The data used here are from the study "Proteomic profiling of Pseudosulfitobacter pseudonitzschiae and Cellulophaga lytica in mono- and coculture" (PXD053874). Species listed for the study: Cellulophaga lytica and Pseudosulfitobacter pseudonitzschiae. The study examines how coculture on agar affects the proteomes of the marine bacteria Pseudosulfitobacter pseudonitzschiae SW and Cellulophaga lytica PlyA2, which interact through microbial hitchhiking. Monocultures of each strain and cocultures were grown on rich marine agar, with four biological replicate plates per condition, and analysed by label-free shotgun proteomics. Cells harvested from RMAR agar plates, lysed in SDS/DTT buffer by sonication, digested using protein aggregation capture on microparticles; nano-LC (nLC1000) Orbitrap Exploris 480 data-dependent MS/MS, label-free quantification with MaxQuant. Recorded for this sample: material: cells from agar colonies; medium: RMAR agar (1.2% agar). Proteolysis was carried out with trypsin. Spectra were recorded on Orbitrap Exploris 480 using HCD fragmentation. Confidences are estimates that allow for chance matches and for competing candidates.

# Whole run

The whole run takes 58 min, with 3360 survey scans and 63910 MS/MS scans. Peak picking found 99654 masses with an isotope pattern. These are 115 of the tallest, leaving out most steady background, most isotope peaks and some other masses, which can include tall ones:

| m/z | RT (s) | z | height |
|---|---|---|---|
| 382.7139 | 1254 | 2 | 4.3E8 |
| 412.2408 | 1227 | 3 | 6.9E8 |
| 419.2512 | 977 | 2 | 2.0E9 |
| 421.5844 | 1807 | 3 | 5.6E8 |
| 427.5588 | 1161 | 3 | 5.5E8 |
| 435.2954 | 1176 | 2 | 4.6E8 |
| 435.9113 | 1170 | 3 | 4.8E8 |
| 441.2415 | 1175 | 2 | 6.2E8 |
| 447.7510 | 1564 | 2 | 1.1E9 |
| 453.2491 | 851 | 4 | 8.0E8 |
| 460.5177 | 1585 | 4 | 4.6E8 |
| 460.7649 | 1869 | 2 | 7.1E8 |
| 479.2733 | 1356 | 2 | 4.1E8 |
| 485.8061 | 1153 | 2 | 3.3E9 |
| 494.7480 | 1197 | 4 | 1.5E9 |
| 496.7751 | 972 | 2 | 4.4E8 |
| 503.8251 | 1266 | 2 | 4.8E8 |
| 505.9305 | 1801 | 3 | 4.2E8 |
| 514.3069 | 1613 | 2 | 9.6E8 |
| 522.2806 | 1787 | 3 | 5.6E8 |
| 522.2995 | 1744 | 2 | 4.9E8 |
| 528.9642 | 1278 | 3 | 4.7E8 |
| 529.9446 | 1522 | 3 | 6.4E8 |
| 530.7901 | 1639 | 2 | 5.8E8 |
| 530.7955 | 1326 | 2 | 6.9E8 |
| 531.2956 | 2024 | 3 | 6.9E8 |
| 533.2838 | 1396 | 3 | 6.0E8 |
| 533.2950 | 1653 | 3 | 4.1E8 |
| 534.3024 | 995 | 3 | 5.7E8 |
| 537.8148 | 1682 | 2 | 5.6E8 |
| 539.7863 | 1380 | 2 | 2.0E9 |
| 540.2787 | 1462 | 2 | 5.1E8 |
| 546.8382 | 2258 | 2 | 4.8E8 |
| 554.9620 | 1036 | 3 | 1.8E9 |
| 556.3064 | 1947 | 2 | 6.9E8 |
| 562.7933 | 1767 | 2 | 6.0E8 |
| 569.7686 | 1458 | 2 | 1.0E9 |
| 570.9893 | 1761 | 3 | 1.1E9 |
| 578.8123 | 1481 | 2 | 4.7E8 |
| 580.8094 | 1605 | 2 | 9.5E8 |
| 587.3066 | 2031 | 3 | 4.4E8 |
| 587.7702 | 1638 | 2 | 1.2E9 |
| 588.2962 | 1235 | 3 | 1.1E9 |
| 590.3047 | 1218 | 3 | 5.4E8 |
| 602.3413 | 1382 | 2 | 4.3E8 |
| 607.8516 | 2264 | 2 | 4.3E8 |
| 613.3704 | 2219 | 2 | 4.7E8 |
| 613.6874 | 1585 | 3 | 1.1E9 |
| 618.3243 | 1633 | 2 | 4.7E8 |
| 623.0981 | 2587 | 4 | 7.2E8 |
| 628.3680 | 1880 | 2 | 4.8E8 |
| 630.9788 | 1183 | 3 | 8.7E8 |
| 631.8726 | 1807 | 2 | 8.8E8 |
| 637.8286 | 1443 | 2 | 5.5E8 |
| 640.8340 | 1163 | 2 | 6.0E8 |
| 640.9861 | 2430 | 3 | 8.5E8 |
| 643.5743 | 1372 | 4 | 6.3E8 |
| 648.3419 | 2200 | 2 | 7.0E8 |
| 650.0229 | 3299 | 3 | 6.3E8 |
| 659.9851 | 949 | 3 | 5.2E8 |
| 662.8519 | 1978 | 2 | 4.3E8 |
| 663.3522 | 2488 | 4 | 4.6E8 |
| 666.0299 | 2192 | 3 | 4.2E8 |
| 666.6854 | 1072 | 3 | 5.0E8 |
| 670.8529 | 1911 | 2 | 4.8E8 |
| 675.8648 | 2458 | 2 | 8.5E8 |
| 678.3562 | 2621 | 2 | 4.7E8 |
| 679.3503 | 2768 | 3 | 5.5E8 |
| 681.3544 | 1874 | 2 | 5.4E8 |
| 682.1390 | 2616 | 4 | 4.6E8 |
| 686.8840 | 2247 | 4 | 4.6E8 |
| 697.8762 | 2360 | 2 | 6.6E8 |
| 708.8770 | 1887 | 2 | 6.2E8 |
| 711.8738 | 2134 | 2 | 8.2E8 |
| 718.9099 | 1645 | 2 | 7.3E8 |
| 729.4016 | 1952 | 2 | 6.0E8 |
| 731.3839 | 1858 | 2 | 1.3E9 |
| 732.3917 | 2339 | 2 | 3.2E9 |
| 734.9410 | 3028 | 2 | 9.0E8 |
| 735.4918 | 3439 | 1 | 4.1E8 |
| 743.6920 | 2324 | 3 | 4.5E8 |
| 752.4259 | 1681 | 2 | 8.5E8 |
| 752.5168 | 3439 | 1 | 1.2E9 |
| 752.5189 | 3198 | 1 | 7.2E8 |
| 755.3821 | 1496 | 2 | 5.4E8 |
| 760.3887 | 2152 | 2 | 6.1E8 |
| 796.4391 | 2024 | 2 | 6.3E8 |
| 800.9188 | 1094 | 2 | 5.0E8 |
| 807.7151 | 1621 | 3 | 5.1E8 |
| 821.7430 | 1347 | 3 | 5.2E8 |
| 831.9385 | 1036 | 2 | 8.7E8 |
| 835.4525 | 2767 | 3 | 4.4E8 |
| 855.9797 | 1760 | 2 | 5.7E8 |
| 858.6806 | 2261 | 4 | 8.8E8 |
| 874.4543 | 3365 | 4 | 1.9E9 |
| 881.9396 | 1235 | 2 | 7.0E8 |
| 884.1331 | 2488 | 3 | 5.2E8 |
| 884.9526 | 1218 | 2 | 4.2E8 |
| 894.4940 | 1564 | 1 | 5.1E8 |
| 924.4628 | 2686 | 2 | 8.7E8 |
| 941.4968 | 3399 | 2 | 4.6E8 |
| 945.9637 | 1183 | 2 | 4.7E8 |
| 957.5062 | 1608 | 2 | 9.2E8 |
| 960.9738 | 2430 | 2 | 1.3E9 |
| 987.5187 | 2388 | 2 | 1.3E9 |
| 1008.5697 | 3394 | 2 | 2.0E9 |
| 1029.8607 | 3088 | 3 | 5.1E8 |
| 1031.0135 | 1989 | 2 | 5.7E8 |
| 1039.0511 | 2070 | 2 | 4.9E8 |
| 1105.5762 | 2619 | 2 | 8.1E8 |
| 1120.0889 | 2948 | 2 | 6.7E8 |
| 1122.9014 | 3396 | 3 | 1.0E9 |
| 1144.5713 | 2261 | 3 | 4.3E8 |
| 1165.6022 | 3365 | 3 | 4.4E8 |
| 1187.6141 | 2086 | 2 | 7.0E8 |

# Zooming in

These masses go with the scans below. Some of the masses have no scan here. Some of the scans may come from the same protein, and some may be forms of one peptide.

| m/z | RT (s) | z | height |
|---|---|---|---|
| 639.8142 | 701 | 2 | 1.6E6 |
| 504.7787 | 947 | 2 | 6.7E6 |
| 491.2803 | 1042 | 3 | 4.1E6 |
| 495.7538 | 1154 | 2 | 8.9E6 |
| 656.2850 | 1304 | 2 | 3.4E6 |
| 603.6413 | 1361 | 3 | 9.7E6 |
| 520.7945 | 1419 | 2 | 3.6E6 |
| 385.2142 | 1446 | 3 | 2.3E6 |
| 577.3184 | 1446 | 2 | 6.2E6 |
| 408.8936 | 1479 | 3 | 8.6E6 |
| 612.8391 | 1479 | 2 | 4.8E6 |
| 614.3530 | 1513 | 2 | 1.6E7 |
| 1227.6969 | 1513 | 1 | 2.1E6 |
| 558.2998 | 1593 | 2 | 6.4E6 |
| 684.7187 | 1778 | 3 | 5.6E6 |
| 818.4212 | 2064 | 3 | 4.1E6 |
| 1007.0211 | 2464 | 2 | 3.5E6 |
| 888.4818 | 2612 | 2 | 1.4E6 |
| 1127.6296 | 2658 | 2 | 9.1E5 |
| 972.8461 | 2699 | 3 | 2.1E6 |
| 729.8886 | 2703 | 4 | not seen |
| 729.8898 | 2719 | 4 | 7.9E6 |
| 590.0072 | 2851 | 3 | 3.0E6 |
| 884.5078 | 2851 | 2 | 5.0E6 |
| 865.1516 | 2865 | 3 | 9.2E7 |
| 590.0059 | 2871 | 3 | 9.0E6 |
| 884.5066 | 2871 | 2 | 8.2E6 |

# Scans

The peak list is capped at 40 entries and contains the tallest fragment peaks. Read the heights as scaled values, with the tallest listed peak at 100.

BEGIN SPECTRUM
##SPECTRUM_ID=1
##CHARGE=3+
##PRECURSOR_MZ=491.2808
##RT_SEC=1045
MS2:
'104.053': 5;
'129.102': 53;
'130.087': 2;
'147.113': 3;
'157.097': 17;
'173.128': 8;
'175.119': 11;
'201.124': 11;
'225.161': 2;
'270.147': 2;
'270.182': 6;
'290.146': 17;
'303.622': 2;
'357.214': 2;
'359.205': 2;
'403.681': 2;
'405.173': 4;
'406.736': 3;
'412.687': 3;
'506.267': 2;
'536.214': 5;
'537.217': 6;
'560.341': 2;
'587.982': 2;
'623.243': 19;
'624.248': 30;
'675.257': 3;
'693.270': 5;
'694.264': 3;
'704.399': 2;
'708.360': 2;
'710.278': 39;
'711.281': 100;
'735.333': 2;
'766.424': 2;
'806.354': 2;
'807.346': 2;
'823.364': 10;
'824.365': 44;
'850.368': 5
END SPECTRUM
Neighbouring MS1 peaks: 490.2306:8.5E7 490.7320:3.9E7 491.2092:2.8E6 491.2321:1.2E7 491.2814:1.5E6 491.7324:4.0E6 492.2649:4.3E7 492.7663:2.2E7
Labelled peaks: none
Peptide: unassigned
Seems to contain ions of: GVISSMDDR [z=2] - 157.097: b2+; 175.119: y1+; 270.182: b3+; 290.146: y2+; 357.214: b4+; 405.173: y3+; 536.214: y4+; 623.243: y5+; 710.278: y6+; 823.364: y7+

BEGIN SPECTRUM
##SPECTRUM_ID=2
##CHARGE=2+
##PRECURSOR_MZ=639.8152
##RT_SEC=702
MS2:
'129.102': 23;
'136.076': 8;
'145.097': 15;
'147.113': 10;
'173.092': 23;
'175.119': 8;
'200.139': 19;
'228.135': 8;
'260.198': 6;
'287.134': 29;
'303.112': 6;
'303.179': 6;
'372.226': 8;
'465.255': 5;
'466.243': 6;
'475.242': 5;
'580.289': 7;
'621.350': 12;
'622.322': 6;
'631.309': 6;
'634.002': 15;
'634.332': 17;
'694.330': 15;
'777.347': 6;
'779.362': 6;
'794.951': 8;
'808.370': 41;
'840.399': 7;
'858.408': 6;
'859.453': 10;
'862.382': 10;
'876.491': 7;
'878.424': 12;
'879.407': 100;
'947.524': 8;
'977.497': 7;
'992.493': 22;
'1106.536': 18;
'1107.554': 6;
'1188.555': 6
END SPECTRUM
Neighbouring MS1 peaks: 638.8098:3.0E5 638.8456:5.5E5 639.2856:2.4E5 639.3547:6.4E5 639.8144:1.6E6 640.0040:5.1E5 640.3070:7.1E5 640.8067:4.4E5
Labelled peaks: 175.119: y1+; 303.179: y2+; 466.243: y3+; 580.289: y4+; 694.330: y5+; 808.370: y6+; 879.407: y7+; 992.493: y8+; 1106.536: y9+; 173.092: b2+; 287.134: b3+; 862.382: y7-NH3+; 145.097: a2+; 631.309: precursor-NH3++; 200.139: internal-NI-CO; 228.135: internal-NI; 136.076: immonium Y
Peptide: TANIANNNYQR (confidence 0.99)
Source protein: Uncharacterized protein (Celly_2287, F0RGB6)

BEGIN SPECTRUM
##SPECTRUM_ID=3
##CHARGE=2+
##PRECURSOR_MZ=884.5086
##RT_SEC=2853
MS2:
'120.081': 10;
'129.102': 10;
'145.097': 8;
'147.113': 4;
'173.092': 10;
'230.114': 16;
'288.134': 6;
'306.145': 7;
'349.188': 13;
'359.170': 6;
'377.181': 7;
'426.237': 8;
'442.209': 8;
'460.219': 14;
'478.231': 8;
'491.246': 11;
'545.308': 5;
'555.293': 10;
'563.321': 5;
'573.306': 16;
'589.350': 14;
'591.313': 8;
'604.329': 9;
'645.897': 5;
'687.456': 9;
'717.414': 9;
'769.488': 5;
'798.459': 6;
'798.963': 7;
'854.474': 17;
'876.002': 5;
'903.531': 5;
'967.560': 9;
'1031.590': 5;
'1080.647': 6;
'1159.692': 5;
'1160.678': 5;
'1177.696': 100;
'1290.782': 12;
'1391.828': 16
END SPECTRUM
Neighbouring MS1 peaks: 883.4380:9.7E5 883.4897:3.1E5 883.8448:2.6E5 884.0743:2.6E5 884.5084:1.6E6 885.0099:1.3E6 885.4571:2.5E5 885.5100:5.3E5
Labelled peaks: 147.113: y1+; 491.246: y4+; 604.329: y5+; 717.414: y6+; 854.474: y7+; 967.560: y8+; 1080.647: y9+; 1177.696: y10+; 589.350: y10++; 1290.782: y11+; 645.897: y11++; 1391.828: y12+; 798.459: y14++; 173.092: b2+; 230.114: b3+; 377.181: b4+; 478.231: b5+; 591.313: b6+; 129.102: y1-H2O+; 1159.692: y10-H2O+; 1160.678: y10-NH3+; 359.170: b4-H2O+; 460.219: b5-H2O+; 573.306: b6-H2O+; 145.097: a2+; 349.188: a4+; 563.321: a6+; 288.134: internal-GFT-H2O; 306.145: internal-GFT; 687.456: internal-PLLHLL; 120.081: immonium F; 798.963: y14++ 13C
Peptide: TAGFTLPLLHLLSEQK (confidence 0.99)
Source protein: DEAD-box ATP-dependent RNA helicase RhpA (Celly_0063, F0RFF6)

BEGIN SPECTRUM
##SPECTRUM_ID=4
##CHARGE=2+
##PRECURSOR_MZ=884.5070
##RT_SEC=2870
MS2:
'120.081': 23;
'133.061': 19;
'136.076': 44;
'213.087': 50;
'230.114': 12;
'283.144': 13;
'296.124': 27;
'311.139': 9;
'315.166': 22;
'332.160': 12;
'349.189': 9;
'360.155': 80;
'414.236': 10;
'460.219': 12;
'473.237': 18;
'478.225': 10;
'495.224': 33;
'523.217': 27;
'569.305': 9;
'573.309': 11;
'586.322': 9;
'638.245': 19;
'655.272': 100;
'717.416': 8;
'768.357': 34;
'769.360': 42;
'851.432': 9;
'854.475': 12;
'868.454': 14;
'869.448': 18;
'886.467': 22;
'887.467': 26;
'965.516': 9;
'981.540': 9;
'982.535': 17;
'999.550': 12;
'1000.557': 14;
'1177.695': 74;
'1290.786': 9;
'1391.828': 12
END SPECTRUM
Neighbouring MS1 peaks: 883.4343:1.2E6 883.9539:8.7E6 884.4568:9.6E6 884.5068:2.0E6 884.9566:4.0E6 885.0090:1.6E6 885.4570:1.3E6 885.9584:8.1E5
The same precursor as scan 3 and at about the same time. The peaks in common include that scan's b3+, y6+, y7+, y10+, y11+ and y12+.
Labelled peaks: 717.416: y6+; 854.475: y7+; 1177.695: y10+; 1290.786: y11+; 1391.828: y12+; 230.114: b3+; 473.237: y4-H2O+; 586.322: y5-H2O+; 460.219: b5-H2O+; 573.309: b6-H2O+; 120.081: immonium F
Peptide: TAGFTLPLLHLLSEQK (confidence 0.90)
Source protein: DEAD-box ATP-dependent RNA helicase RhpA (Celly_0063, F0RFF6)

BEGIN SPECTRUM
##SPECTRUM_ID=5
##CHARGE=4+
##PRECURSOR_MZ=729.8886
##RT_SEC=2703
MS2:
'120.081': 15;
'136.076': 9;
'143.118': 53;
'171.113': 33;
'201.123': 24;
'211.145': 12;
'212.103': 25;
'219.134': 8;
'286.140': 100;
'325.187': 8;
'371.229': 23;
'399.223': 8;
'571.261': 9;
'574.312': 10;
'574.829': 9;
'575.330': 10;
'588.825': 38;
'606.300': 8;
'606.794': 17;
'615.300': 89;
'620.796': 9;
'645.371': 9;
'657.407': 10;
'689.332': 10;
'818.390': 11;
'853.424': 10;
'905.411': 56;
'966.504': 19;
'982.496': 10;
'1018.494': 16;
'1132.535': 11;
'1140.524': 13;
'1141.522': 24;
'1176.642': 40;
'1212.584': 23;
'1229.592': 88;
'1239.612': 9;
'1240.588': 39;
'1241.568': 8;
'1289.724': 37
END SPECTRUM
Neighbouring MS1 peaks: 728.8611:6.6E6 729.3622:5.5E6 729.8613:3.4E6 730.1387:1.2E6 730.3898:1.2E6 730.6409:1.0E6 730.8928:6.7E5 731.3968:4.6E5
Labelled peaks: 574.312: y4+; 689.332: y5+; 905.411: y7+; 1018.494: y8+; 1132.535: y9+; 1229.592: y10+; 615.300: y10++; 171.113: b2+; 286.140: b3+; 399.223: b4+; 143.118: a2+; 371.229: a4+; 201.123: internal-IS; 211.145: internal-IP; 212.103: internal-PN; 325.187: internal-IPN; 657.407: internal-PLLPHV; 136.076: immonium Y
Peptide: GLDIPLLPHVINYEIPNISEDYVHR (confidence 0.90)
Source protein: DEAD-box ATP-dependent RNA helicase RhpA (Celly_0063, F0RFF6)

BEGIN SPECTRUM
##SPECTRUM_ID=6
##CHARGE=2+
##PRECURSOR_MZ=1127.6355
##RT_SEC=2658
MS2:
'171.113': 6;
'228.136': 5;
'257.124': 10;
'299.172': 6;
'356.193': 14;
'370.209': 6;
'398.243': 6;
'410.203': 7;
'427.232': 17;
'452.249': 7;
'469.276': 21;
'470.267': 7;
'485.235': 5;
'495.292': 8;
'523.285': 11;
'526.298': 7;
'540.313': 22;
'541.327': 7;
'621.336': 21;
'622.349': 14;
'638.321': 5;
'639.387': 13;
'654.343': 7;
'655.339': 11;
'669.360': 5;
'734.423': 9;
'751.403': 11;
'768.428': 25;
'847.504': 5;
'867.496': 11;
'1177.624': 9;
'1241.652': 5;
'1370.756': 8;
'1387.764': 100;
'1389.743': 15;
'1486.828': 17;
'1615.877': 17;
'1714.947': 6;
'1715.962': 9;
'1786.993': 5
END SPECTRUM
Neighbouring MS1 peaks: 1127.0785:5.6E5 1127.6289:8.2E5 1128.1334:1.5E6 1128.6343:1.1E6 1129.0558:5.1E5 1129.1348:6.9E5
Labelled peaks: 621.336: y5+; 734.423: y6+; 847.504: y7+; 1177.624: y10+; 1387.764: y12+; 1486.828: y13+; 1615.877: y14+; 1714.947: y15+; 171.113: b2+; 398.243: b4+; 469.276: b5+; 540.313: b6+; 639.387: b7+; 768.428: b8+; 867.496: b9+; 452.249: b5-NH3+; 523.285: b6-NH3+; 622.349: b7-NH3+; 751.403: b8-NH3+; 1389.743: b14-H2O+; 228.136: internal-IN; 257.124: internal-NAA; 299.172: internal-INA; 356.193: internal-NAAV; 370.209: internal-INAA; 1715.962: y15+ 13C
Peptide: AVINAAVEVPISNELINFNVK (confidence 0.90)
Source protein: Uncharacterized protein (Celly_2287, F0RGB6)

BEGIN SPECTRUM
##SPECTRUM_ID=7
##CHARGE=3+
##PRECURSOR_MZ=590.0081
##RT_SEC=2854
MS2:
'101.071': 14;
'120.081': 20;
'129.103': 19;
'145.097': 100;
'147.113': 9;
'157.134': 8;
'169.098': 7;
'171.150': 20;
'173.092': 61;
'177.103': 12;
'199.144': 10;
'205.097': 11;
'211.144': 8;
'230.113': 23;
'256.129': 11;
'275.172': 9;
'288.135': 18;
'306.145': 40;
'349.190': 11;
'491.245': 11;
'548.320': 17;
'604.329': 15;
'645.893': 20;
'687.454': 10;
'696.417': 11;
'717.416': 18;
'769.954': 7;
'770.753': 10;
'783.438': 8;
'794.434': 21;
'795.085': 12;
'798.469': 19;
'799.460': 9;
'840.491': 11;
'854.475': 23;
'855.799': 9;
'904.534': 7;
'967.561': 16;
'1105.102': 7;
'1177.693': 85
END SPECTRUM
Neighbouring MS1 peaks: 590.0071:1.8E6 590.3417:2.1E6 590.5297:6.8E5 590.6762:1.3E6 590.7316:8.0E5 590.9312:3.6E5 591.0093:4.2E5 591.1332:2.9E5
Same neutral mass as scan 3, in a different charge state and at about the same time. The peaks in common include that scan's y4+, y5+, y6+, y7+, y8+, y10+, y11++ and y14++.
Labelled peaks: 147.113: y1+; 275.172: y2+; 491.245: y4+; 604.329: y5+; 717.416: y6+; 854.475: y7+; 967.561: y8+; 1177.693: y10+; 645.893: y11++; 696.417: y12++; 769.954: y13++; 798.469: y14++; 173.092: b2+; 230.113: b3+; 129.103: y1-H2O+; 783.438: b8-H2O+; 145.097: a2+; 177.103: internal-GF-CO; 205.097: internal-GF; 211.144: internal-LP; 288.135: internal-GFT-H2O; 306.145: internal-GFT; 687.454: internal-PLLHLL; 101.071: immonium Q; 120.081: immonium F
Peptide: TAGFTLPLLHLLSEQK (confidence 0.99)
Source protein: DEAD-box ATP-dependent RNA helicase RhpA (Celly_0063, F0RFF6)

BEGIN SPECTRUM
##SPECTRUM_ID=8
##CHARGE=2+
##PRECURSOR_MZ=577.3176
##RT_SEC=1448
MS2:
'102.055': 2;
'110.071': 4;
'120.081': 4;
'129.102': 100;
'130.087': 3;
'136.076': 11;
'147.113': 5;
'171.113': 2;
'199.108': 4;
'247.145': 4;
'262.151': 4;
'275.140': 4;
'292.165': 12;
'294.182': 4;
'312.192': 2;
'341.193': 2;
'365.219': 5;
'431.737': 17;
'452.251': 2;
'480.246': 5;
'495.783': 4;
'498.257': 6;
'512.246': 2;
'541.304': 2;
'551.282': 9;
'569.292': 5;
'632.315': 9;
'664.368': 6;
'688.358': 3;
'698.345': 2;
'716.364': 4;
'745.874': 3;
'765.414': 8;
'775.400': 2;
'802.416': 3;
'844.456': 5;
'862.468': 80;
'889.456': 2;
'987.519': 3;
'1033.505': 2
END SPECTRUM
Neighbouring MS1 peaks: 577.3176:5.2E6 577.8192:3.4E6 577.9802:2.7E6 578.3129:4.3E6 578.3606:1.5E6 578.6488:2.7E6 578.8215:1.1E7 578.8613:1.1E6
Labelled peaks: 147.113: y1+; 294.182: y2+; 365.219: y3+; 480.246: y4+; 551.282: y5+; 664.368: y6+; 765.414: y7+; 862.468: y8+; 431.737: y8++; 495.783: y9++; 292.165: b2+; 129.102: y1-H2O+; 130.087: y1-NH3+; 844.456: y8-H2O+; 275.140: b2-NH3+; 171.113: internal-PT-CO; 199.108: internal-PT; 312.192: internal-PTI; 498.257: internal-PTIAD; 569.292: internal-PTIADA; 120.081: immonium F; 136.076: immonium Y
Peptide: YKPTIADAFK (confidence 0.99)
Source protein: Uncharacterized protein (Celly_2287, F0RGB6)

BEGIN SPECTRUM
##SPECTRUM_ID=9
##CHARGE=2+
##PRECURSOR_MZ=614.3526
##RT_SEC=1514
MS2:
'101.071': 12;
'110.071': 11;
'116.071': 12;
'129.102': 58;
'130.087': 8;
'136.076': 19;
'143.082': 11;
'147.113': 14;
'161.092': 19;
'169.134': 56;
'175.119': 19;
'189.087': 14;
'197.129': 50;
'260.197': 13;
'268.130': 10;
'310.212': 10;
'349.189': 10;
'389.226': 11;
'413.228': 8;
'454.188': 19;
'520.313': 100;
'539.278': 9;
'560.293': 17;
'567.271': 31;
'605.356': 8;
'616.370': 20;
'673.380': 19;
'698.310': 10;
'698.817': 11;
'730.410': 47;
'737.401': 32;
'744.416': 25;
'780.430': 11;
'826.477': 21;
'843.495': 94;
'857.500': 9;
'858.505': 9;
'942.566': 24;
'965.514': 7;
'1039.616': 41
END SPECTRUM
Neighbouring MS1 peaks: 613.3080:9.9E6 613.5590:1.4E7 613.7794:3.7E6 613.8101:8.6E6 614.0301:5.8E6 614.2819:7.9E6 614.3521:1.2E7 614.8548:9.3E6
Labelled peaks: 147.113: y1+; 260.197: y2+; 616.370: y6+; 730.410: y7+; 843.495: y8+; 942.566: y9+; 1039.616: y10+; 520.313: y10++; 189.087: b2+; 129.102: y1-H2O+; 130.087: y1-NH3+; 268.130: b3-H2O+; 161.092: a2+; 169.134: internal-PV-CO; 197.129: internal-PV; 310.212: internal-PVI
Peptide: STPVINGAVELK (confidence 0.99)
Source protein: Uncharacterized protein (Celly_2287, F0RGB6)
Apparently also in the isolation window: KYGKNENDSGTAEAQIALFTHR [z=4] - 175.119: y1+; 349.189: b3+; 413.228: y3+; 560.293: y4+; 673.380: y5+; 744.416: y6+; 857.500: y7+

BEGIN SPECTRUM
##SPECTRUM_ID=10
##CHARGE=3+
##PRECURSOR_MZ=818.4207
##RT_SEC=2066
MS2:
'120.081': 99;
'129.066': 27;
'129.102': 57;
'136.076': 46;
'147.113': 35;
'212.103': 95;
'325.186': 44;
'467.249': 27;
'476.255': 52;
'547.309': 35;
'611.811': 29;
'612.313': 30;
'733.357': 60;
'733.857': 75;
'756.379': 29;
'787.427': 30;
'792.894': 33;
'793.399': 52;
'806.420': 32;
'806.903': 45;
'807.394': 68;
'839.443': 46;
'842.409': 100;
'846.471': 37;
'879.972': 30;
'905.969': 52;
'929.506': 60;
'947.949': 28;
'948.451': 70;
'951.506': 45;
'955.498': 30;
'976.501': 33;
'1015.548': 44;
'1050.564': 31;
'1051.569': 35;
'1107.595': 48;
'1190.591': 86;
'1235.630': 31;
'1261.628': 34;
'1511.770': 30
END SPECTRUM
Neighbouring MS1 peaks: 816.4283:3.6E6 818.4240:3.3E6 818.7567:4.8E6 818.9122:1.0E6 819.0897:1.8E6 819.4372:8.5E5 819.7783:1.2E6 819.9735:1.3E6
Labelled peaks: 147.113: y1+; 1511.770: y13+; 756.379: y13++; 905.969: y16++; 955.498: y17++; 129.066: b2+; 129.102: y1-H2O+; 136.076: immonium Y
Peptide: AGASGEAVSLVSADETTYLKDIQK (confidence 0.60)
Source protein: DEAD-box ATP-dependent RNA helicase RhpA (Celly_0063, F0RFF6), if the peptide is right

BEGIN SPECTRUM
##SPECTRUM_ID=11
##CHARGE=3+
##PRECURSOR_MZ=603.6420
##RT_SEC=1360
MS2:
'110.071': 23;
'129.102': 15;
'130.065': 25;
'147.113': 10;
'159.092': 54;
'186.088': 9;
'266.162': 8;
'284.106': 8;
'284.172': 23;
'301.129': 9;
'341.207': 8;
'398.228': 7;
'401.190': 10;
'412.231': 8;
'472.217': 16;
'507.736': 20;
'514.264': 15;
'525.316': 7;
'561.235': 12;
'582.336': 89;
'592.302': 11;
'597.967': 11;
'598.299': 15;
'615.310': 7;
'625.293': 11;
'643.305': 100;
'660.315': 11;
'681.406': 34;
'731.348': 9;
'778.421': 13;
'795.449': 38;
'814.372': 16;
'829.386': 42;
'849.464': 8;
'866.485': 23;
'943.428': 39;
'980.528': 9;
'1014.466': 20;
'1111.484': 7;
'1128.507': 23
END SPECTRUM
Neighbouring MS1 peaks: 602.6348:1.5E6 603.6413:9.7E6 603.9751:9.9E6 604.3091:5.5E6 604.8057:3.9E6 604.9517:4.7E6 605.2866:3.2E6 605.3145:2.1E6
Labelled peaks: 147.113: y1+; 284.172: y2+; 412.231: y3+; 525.316: y4+; 582.336: y5+; 681.406: y6+; 341.207: y6++; 795.449: y7+; 398.228: y7++; 866.485: y8+; 980.528: y9+; 514.264: b4+; 643.305: b5+; 829.386: b6+; 943.428: b7+; 472.217: b7++; 1014.466: b8+; 507.736: b8++; 1128.507: b9+; 129.102: y1-H2O+; 266.162: y2-H2O+; 778.421: y7-NH3+; 849.464: y8-NH3+; 625.293: b5-H2O+; 1111.484: b9-NH3+; 615.310: a5+; 597.967: precursor-NH3+++; 186.088: internal-NA; 301.129: internal-WN; 110.071: immonium H; 159.092: immonium W; 598.299: precursor-NH3+++ 13C
Peptide: ERDLEWNANVGLQHK (confidence 0.99)
Source protein: Uncharacterized protein (Celly_2287, F0RGB6)

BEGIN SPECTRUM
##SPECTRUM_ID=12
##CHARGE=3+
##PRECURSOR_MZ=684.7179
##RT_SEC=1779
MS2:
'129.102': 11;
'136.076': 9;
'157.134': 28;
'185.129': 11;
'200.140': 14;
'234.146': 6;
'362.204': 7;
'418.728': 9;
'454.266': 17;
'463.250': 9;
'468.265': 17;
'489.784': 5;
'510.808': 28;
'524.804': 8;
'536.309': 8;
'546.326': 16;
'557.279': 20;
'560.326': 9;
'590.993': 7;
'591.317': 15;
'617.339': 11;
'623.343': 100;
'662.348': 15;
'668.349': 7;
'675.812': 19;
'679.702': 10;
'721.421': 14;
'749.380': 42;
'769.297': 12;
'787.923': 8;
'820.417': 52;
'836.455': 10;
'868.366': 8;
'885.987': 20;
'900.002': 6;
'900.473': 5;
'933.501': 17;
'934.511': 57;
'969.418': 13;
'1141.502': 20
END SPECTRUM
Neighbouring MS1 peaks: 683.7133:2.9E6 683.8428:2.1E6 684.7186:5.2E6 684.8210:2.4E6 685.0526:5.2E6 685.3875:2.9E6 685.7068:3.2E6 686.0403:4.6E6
Labelled peaks: 362.204: y4+; 463.250: y5+; 662.348: y7+; 749.380: y8+; 820.417: y9+; 933.501: y10+; 787.923: y16++; 885.987: y18++; 590.993: y18+++; 934.511: y19++; 623.343: y19+++; 185.129: b2+; 560.326: b11++; 129.102: y1-H2O+; 157.134: a2+; 536.309: internal-PPVLE
Peptide: AIPPVLEGKDVLASAQTGTGK (confidence 0.99)
Source protein: DEAD-box ATP-dependent RNA helicase RhpA (Celly_0063, F0RFF6)

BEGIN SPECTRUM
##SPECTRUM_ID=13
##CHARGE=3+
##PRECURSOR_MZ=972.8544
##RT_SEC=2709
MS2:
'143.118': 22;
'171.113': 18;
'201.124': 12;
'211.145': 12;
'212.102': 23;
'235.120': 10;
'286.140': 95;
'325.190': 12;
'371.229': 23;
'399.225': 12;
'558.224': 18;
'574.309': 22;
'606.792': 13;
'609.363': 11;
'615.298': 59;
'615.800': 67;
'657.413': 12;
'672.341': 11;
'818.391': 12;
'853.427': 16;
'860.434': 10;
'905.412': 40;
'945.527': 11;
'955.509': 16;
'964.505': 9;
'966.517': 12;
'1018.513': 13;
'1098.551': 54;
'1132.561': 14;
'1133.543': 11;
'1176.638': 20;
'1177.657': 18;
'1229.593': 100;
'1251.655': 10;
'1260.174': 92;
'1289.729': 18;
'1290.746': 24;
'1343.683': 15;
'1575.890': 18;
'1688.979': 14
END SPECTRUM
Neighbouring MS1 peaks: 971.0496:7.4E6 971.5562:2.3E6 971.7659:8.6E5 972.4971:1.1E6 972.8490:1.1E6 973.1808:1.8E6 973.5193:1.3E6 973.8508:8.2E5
Same neutral mass as scan 5, at another charge and at about the same time. The peaks in common include scan 5's b2+, b3+, b4+, y4+, y7+, y8+, y10+ and y10++.
Labelled peaks: 574.309: y4+; 818.391: y6+; 905.412: y7+; 1018.513: y8+; 1229.593: y10+; 615.298: y10++; 171.113: b2+; 286.140: b3+; 399.225: b4+; 609.363: b6+; 606.792: y10-NH3++; 143.118: a2+; 371.229: a4+; 201.124: internal-IS; 211.145: internal-IP; 212.102: internal-PN; 235.120: internal-PH; 325.190: internal-IPN; 657.413: internal-PLLPHV; 615.800: y10++ 13C
Peptide: GLDIPLLPHVINYEIPNISEDYVHR (confidence 0.90)
Source protein: DEAD-box ATP-dependent RNA helicase RhpA (Celly_0063, F0RFF6)

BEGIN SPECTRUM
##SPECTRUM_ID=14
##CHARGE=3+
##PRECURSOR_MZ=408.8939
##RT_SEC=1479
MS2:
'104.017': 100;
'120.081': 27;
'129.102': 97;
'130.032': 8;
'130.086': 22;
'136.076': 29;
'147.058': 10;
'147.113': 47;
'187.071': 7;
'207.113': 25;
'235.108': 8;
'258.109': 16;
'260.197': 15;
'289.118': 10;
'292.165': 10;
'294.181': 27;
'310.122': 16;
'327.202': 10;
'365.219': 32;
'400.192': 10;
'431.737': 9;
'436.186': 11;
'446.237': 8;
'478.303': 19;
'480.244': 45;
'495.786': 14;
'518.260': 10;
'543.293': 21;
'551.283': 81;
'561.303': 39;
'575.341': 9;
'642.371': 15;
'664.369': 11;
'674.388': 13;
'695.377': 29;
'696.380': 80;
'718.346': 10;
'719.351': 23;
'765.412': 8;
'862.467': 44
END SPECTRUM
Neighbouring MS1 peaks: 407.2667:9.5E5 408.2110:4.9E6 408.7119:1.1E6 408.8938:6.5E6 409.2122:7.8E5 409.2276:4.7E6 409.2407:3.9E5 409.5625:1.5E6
Compared with scan 8, this peptide measures about 71.04 Da heavier. The peaks in common include scan 8's y3+, y4+, y5+, y6+, y7+, y8+, y8++ and y9++.
Labelled peaks: 147.113: y1+; 294.181: y2+; 365.219: y3+; 480.244: y4+; 551.283: y5+; 664.369: y6+; 765.412: y7+; 862.467: y8+; 431.737: y8++; 495.786: y9++; 235.108: b2+; 561.303: b5+; 674.388: b6+; 129.102: y1-H2O+; 130.086: y1-NH3+; 543.293: b5-H2O+; 207.113: a2+; 187.071: internal-AD; 258.109: internal-ADA; 292.165: internal-YK; 327.202: internal-KPT; 120.081: immonium F; 136.076: immonium Y
Peptide: AYKPTIADAFK (confidence 0.99)
Source protein: Uncharacterized protein (Celly_2287, F0RGB6)

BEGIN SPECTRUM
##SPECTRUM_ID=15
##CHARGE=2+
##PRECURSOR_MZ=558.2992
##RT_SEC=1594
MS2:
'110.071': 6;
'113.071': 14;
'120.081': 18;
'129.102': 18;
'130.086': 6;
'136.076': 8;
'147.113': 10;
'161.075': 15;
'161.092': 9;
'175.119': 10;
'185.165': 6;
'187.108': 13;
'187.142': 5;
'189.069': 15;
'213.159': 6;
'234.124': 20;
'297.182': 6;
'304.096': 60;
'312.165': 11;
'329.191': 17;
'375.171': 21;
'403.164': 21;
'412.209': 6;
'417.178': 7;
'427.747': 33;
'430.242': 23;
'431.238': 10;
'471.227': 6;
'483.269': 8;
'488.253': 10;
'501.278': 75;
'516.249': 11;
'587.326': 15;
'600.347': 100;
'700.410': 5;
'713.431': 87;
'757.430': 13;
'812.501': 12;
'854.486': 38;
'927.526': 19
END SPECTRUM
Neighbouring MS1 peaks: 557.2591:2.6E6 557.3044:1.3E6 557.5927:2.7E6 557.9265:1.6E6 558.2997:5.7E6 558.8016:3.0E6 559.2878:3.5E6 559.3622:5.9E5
Labelled peaks: 175.119: y1+; 329.191: y3+; 430.242: y4+; 501.278: y5+; 600.347: y6+; 713.431: y7+; 812.501: y8+; 927.526: y9+; 189.069: b2+; 304.096: b3+; 403.164: b4+; 516.249: b5+; 312.165: y3-NH3+; 483.269: y5-H2O+; 161.075: a2+; 375.171: a4+; 488.253: a5+; 185.165: internal-VL-CO; 213.159: internal-VL
Peptide: GMDVLVATPGR (confidence 0.99)
Source protein: DEAD-box ATP-dependent RNA helicase RhpA (Celly_0063, F0RFF6)

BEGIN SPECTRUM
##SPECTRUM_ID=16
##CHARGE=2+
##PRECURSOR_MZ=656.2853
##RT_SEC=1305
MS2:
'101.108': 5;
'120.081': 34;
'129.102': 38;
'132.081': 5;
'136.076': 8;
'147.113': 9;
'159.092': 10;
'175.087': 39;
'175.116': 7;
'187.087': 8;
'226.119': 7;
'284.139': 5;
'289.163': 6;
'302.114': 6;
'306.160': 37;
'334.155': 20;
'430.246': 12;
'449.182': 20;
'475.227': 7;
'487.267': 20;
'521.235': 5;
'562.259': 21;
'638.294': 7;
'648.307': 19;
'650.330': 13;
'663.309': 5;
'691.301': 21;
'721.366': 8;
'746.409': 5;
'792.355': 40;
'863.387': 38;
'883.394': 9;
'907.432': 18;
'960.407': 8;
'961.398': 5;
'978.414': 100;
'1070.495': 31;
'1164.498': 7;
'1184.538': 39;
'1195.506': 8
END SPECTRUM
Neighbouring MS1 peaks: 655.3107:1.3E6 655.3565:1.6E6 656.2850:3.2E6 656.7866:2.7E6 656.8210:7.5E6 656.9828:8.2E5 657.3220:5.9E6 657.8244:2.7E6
Labelled peaks: 175.116: y1+; 289.163: y2+; 475.227: y4+; 562.259: y5+; 691.301: y6+; 792.355: y7+; 863.387: y8+; 978.414: y9+; 1164.498: y10+; 334.155: b2+; 449.182: b3+; 960.407: y9-H2O+; 961.398: y9-NH3+; 306.160: a2+; 302.114: internal-WD; 120.081: immonium F; 159.092: immonium W
Peptide: FWDATESGENR (confidence 0.99)
Source protein: Uncharacterized protein (Celly_2287, F0RGB6)

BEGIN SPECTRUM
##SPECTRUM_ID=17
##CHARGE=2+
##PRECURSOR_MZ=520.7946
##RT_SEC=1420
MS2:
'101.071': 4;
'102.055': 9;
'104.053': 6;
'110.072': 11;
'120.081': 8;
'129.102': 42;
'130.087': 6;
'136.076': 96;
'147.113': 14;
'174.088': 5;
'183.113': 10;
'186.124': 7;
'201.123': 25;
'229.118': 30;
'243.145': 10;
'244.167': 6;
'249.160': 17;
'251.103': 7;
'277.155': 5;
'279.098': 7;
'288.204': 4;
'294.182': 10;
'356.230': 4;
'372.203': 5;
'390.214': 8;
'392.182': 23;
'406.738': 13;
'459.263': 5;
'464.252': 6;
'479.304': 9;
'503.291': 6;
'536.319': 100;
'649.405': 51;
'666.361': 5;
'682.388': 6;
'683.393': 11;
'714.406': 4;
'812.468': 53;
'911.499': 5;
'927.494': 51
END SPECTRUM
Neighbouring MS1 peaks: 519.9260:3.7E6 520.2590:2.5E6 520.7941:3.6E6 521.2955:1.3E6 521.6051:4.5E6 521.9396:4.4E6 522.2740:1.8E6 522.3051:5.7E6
Labelled peaks: 147.113: y1+; 294.182: y2+; 479.304: y4+; 536.319: y5+; 649.405: y6+; 812.468: y7+; 406.738: y7++; 927.494: y8+; 464.252: y8++; 229.118: b2+; 392.182: b3+; 129.102: y1-H2O+; 130.087: y1-NH3+; 277.155: y2-NH3+; 201.123: a2+; 186.124: internal-GK; 243.145: internal-GGK; 251.103: internal-DY-CO; 279.098: internal-DY; 356.230: internal-LGGK; 390.214: internal-GGKF; 120.081: immonium F; 136.076: immonium Y
Peptide: LDYLGGKFK (confidence 0.99)
Source protein: Uncharacterized protein (Celly_2287, F0RGB6)

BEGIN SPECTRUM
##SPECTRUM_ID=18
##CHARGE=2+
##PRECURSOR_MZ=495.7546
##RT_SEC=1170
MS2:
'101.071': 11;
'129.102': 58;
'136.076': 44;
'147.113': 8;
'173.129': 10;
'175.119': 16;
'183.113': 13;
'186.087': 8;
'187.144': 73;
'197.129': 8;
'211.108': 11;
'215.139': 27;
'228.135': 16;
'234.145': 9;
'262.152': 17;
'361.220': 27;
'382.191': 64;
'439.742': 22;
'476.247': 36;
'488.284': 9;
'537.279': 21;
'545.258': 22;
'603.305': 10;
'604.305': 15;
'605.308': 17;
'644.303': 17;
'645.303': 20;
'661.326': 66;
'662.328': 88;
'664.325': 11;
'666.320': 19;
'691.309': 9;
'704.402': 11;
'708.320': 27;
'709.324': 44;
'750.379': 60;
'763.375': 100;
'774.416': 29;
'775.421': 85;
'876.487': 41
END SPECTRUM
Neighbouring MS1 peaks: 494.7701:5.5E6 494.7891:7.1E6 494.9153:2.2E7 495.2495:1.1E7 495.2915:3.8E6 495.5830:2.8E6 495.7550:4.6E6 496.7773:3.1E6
Labelled peaks: 175.119: y1+; 537.279: y4+; 666.320: y5+; 763.375: y6+; 382.191: y6++; 228.135: b2+; 211.108: b2-NH3+
Peptide: LNPENTFR (confidence 0.80)
Source protein: Uncharacterized protein (Celly_2287, F0RGB6), if the peptide is right
Apparently also in the isolation window: KTAEDYLGQDVSR [z=3] - 262.152: y2+; 361.220: y3+; 476.247: y4+; 545.258: b5+; 604.305: y5+; 661.326: y6+; 708.320: b6+; 774.416: y7+

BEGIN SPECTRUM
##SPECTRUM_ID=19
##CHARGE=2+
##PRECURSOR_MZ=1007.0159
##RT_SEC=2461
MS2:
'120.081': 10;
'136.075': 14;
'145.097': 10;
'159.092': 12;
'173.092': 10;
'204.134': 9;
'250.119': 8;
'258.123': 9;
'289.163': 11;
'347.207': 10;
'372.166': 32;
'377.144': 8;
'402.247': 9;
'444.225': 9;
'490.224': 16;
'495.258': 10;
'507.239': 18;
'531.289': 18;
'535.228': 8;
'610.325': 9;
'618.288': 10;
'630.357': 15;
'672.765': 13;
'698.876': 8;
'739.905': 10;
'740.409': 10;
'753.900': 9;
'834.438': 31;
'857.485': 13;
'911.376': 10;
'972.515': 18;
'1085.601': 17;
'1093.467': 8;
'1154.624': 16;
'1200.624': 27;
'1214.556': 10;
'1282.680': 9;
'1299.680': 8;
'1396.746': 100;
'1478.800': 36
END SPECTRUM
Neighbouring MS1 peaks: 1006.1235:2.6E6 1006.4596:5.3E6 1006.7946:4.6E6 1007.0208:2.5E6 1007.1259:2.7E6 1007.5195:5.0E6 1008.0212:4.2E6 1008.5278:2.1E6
Labelled peaks: 610.325: y6+; 1154.624: y11+; 1282.680: y12+; 1478.800: y14+; 739.905: y14++; 258.123: b2+; 372.166: b3+; 535.228: b4+; 507.239: a4+; 120.081: immonium F; 136.075: immonium Y; 159.092: immonium W; 740.409: y14++ 13C
Peptide: WANYPVQGFQVLAGATYK (confidence 0.90)
Source protein: Uncharacterized protein (Celly_2287, F0RGB6)

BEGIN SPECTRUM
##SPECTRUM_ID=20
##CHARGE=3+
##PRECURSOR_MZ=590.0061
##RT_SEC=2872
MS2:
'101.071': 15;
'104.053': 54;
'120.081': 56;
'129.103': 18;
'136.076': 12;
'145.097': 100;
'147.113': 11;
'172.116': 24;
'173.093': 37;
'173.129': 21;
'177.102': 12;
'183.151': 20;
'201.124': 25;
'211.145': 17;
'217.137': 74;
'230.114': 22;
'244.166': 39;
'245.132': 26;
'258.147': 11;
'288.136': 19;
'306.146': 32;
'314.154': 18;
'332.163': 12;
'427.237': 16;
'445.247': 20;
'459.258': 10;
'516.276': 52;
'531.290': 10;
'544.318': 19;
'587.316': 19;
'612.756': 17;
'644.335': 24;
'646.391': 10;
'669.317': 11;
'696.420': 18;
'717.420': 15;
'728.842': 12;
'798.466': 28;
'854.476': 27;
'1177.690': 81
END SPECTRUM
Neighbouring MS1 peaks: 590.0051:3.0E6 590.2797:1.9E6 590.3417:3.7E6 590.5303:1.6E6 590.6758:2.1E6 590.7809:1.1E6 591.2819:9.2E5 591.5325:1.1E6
The same neutral mass as scan 4, at another charge and at about the same time. Shared peaks include scan 4's b3+, y6+, y7+ and y10+.
Labelled peaks: 147.113: y1+; 717.420: y6+; 854.476: y7+; 1177.690: y10+; 696.420: y12++; 798.466: y14++; 173.093: b2+; 230.114: b3+; 129.103: y1-H2O+; 258.147: y2-NH3+; 145.097: a2+; 288.136: internal-GFT-H2O; 306.146: internal-GFT; 459.258: internal-FTLP; 101.071: immonium Q; 120.081: immonium F
Peptide: TAGFTLPLLHLLSEQK (confidence 0.90)
Source protein: DEAD-box ATP-dependent RNA helicase RhpA (Celly_0063, F0RFF6)

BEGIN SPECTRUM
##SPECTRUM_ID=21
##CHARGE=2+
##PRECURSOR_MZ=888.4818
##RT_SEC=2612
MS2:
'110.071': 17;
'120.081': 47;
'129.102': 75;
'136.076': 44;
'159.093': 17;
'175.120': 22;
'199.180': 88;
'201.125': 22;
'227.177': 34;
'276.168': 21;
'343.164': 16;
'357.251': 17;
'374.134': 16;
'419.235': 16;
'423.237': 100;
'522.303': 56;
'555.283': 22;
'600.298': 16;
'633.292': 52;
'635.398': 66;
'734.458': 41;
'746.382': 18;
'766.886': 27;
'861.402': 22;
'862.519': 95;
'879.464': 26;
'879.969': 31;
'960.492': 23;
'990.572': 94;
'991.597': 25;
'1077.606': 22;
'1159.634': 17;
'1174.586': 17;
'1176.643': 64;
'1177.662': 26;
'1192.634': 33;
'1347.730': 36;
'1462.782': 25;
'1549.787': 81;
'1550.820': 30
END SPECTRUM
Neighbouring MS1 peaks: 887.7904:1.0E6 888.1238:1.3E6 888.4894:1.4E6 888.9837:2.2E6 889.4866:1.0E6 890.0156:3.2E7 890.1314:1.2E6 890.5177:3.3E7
Labelled peaks: 175.120: y1+; 276.168: y2+; 423.237: y3+; 522.303: y4+; 635.398: y5+; 734.458: y6+; 862.519: y7+; 990.572: y8+; 1176.643: y9+; 1347.730: y11+; 1549.787: y13+; 227.177: b2+; 600.298: b6+; 1159.634: y9-NH3+; 766.886: y13-NH3++; 199.180: a2+; 879.464: precursor-H2O++; 879.969: precursor-NH3++; 201.125: internal-IS; 374.134: internal-SDGN; 120.081: immonium F; 159.093: immonium W
Peptide: LISDGNWQQVLVFTR (confidence 0.99)
Source protein: DEAD-box ATP-dependent RNA helicase RhpA (Celly_0063, F0RFF6)

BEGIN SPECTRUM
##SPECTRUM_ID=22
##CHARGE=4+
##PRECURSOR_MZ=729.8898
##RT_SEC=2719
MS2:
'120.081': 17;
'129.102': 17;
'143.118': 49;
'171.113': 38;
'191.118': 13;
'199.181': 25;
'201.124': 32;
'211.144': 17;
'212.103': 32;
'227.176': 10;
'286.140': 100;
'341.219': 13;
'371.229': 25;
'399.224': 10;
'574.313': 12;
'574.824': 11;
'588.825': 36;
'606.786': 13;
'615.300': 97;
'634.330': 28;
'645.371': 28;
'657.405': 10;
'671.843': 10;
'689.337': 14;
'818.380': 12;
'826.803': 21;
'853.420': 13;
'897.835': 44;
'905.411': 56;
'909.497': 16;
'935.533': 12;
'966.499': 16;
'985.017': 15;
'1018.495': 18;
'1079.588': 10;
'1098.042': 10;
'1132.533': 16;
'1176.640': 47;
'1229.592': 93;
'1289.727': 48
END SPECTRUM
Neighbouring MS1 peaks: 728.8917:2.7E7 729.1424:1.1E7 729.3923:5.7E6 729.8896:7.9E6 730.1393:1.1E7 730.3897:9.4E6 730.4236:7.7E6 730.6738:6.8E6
The same precursor as scan 5 and at about the same time. Shared peaks include scan 5's b4+, y4+, y5+, y7+, y8+, y9+, y10+ and y10++.
Labelled peaks: 574.313: y4+; 689.337: y5+; 818.380: y6+; 905.411: y7+; 1018.495: y8+; 1132.533: y9+; 1229.592: y10+; 615.300: y10++; 671.843: y11++; 1098.042: y18++; 171.113: b2+; 286.140: b3+; 399.224: b4+; 606.786: y10-NH3++; 143.118: a2+; 371.229: a4+; 199.181: internal-LL-CO; 201.124: internal-IS; 211.144: internal-IP; 212.103: internal-PN; 227.176: internal-LL; 657.405: internal-PLLPHV
Peptide: GLDIPLLPHVINYEIPNISEDYVHR (confidence 0.99)
Source protein: DEAD-box ATP-dependent RNA helicase RhpA (Celly_0063, F0RFF6)

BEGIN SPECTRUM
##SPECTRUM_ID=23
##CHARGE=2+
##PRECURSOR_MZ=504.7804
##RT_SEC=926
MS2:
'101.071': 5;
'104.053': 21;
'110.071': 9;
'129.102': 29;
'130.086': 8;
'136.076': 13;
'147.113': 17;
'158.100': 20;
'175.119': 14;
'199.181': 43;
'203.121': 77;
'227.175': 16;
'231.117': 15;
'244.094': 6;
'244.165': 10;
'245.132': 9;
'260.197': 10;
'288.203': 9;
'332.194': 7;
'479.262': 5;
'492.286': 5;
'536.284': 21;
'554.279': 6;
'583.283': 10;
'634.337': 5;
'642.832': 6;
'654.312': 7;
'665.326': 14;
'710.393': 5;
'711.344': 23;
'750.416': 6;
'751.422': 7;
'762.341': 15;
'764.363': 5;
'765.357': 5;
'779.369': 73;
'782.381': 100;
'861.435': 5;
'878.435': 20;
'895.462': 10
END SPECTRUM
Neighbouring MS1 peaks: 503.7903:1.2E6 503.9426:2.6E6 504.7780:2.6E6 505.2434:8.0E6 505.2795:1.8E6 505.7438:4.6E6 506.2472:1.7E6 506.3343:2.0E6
Labelled peaks: 175.119: y1+; 554.279: y4+; 782.381: y6+; 895.462: y7+; 227.175: b2+; 765.357: y6-NH3+; 878.435: y7-NH3+; 199.181: a2+; 101.071: immonium Q; 110.071: immonium H
Peptide: LLDLHNQR (confidence 0.50)
Source protein: DEAD-box ATP-dependent RNA helicase RhpA (Celly_0063, F0RFF6), if the peptide is right
Apparently also in the isolation window: MVNEGFNAK [z=2] - 147.113: y1+; 231.117: b2+; 332.194: y3+; 479.262: y4+; 536.284: y5+; 665.326: y6+; 779.369: y7+

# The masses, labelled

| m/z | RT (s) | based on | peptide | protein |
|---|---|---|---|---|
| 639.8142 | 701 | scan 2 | TANIANNNYQR | Uncharacterized protein (F0RGB6) |
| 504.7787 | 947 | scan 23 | LLDLHNQR (uncertain) | DEAD-box ATP-dependent RNA helicase RhpA (F0RFF6), if the peptide is right |
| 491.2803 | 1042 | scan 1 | unassigned | - |
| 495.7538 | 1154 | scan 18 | LNPENTFR (uncertain) | Uncharacterized protein (F0RGB6), if the peptide is right |
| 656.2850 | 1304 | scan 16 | FWDATESGENR | Uncharacterized protein (F0RGB6) |
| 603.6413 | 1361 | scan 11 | ERDLEWNANVGLQHK | Uncharacterized protein (F0RGB6) |
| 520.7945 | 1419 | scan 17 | LDYLGGKFK | Uncharacterized protein (F0RGB6) |
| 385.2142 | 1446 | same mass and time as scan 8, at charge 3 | YKPTIADAFK | Uncharacterized protein (F0RGB6) |
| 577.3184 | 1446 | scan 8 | YKPTIADAFK | Uncharacterized protein (F0RGB6) |
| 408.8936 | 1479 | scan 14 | AYKPTIADAFK | Uncharacterized protein (F0RGB6) |
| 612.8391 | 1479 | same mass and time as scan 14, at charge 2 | AYKPTIADAFK | Uncharacterized protein (F0RGB6) |
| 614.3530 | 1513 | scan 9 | STPVINGAVELK | Uncharacterized protein (F0RGB6) |
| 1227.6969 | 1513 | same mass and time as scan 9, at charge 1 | STPVINGAVELK | Uncharacterized protein (F0RGB6) |
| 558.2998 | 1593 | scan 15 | GMDVLVATPGR | DEAD-box ATP-dependent RNA helicase RhpA (F0RFF6) |
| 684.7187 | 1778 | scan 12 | AIPPVLEGKDVLASAQTGTGK | DEAD-box ATP-dependent RNA helicase RhpA (F0RFF6) |
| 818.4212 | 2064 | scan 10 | AGASGEAVSLVSADETTYLKDIQK (uncertain) | DEAD-box ATP-dependent RNA helicase RhpA (F0RFF6), if the peptide is right |
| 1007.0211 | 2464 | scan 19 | WANYPVQGFQVLAGATYK | Uncharacterized protein (F0RGB6) |
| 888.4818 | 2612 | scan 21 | LISDGNWQQVLVFTR | DEAD-box ATP-dependent RNA helicase RhpA (F0RFF6) |
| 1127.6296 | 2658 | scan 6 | AVINAAVEVPISNELINFNVK | Uncharacterized protein (F0RGB6) |
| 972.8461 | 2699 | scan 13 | GLDIPLLPHVINYEIPNISEDYVHR | DEAD-box ATP-dependent RNA helicase RhpA (F0RFF6) |
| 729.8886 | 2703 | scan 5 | GLDIPLLPHVINYEIPNISEDYVHR | DEAD-box ATP-dependent RNA helicase RhpA (F0RFF6) |
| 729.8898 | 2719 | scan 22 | GLDIPLLPHVINYEIPNISEDYVHR | DEAD-box ATP-dependent RNA helicase RhpA (F0RFF6) |
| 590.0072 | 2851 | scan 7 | TAGFTLPLLHLLSEQK | DEAD-box ATP-dependent RNA helicase RhpA (F0RFF6) |
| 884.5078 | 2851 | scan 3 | TAGFTLPLLHLLSEQK | DEAD-box ATP-dependent RNA helicase RhpA (F0RFF6) |
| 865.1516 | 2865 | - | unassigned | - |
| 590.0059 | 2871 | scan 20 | TAGFTLPLLHLLSEQK | DEAD-box ATP-dependent RNA helicase RhpA (F0RFF6) |
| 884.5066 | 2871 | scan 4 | TAGFTLPLLHLLSEQK | DEAD-box ATP-dependent RNA helicase RhpA (F0RFF6) |

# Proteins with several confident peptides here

- Scans 2, 6, 8, 9, 11, 14, 16, 17 and 19: 9 peptides of Uncharacterized protein (Celly_2287, F0RGB6). These scans cover residues 43-53, 56-67, 168-182, 234-274 and 558-586 of its 589 residues. Scan 18 may belong here too.
- Scans 3, 4, 5, 7, 12, 13, 15, 20, 21 and 22: 5 peptides of DEAD-box ATP-dependent RNA helicase RhpA (Celly_0063, F0RFF6). These scans cover residues 31-67, 123-133, 237-251 and 306-330 of its 429 residues. Scans 10 and 23 may belong here too.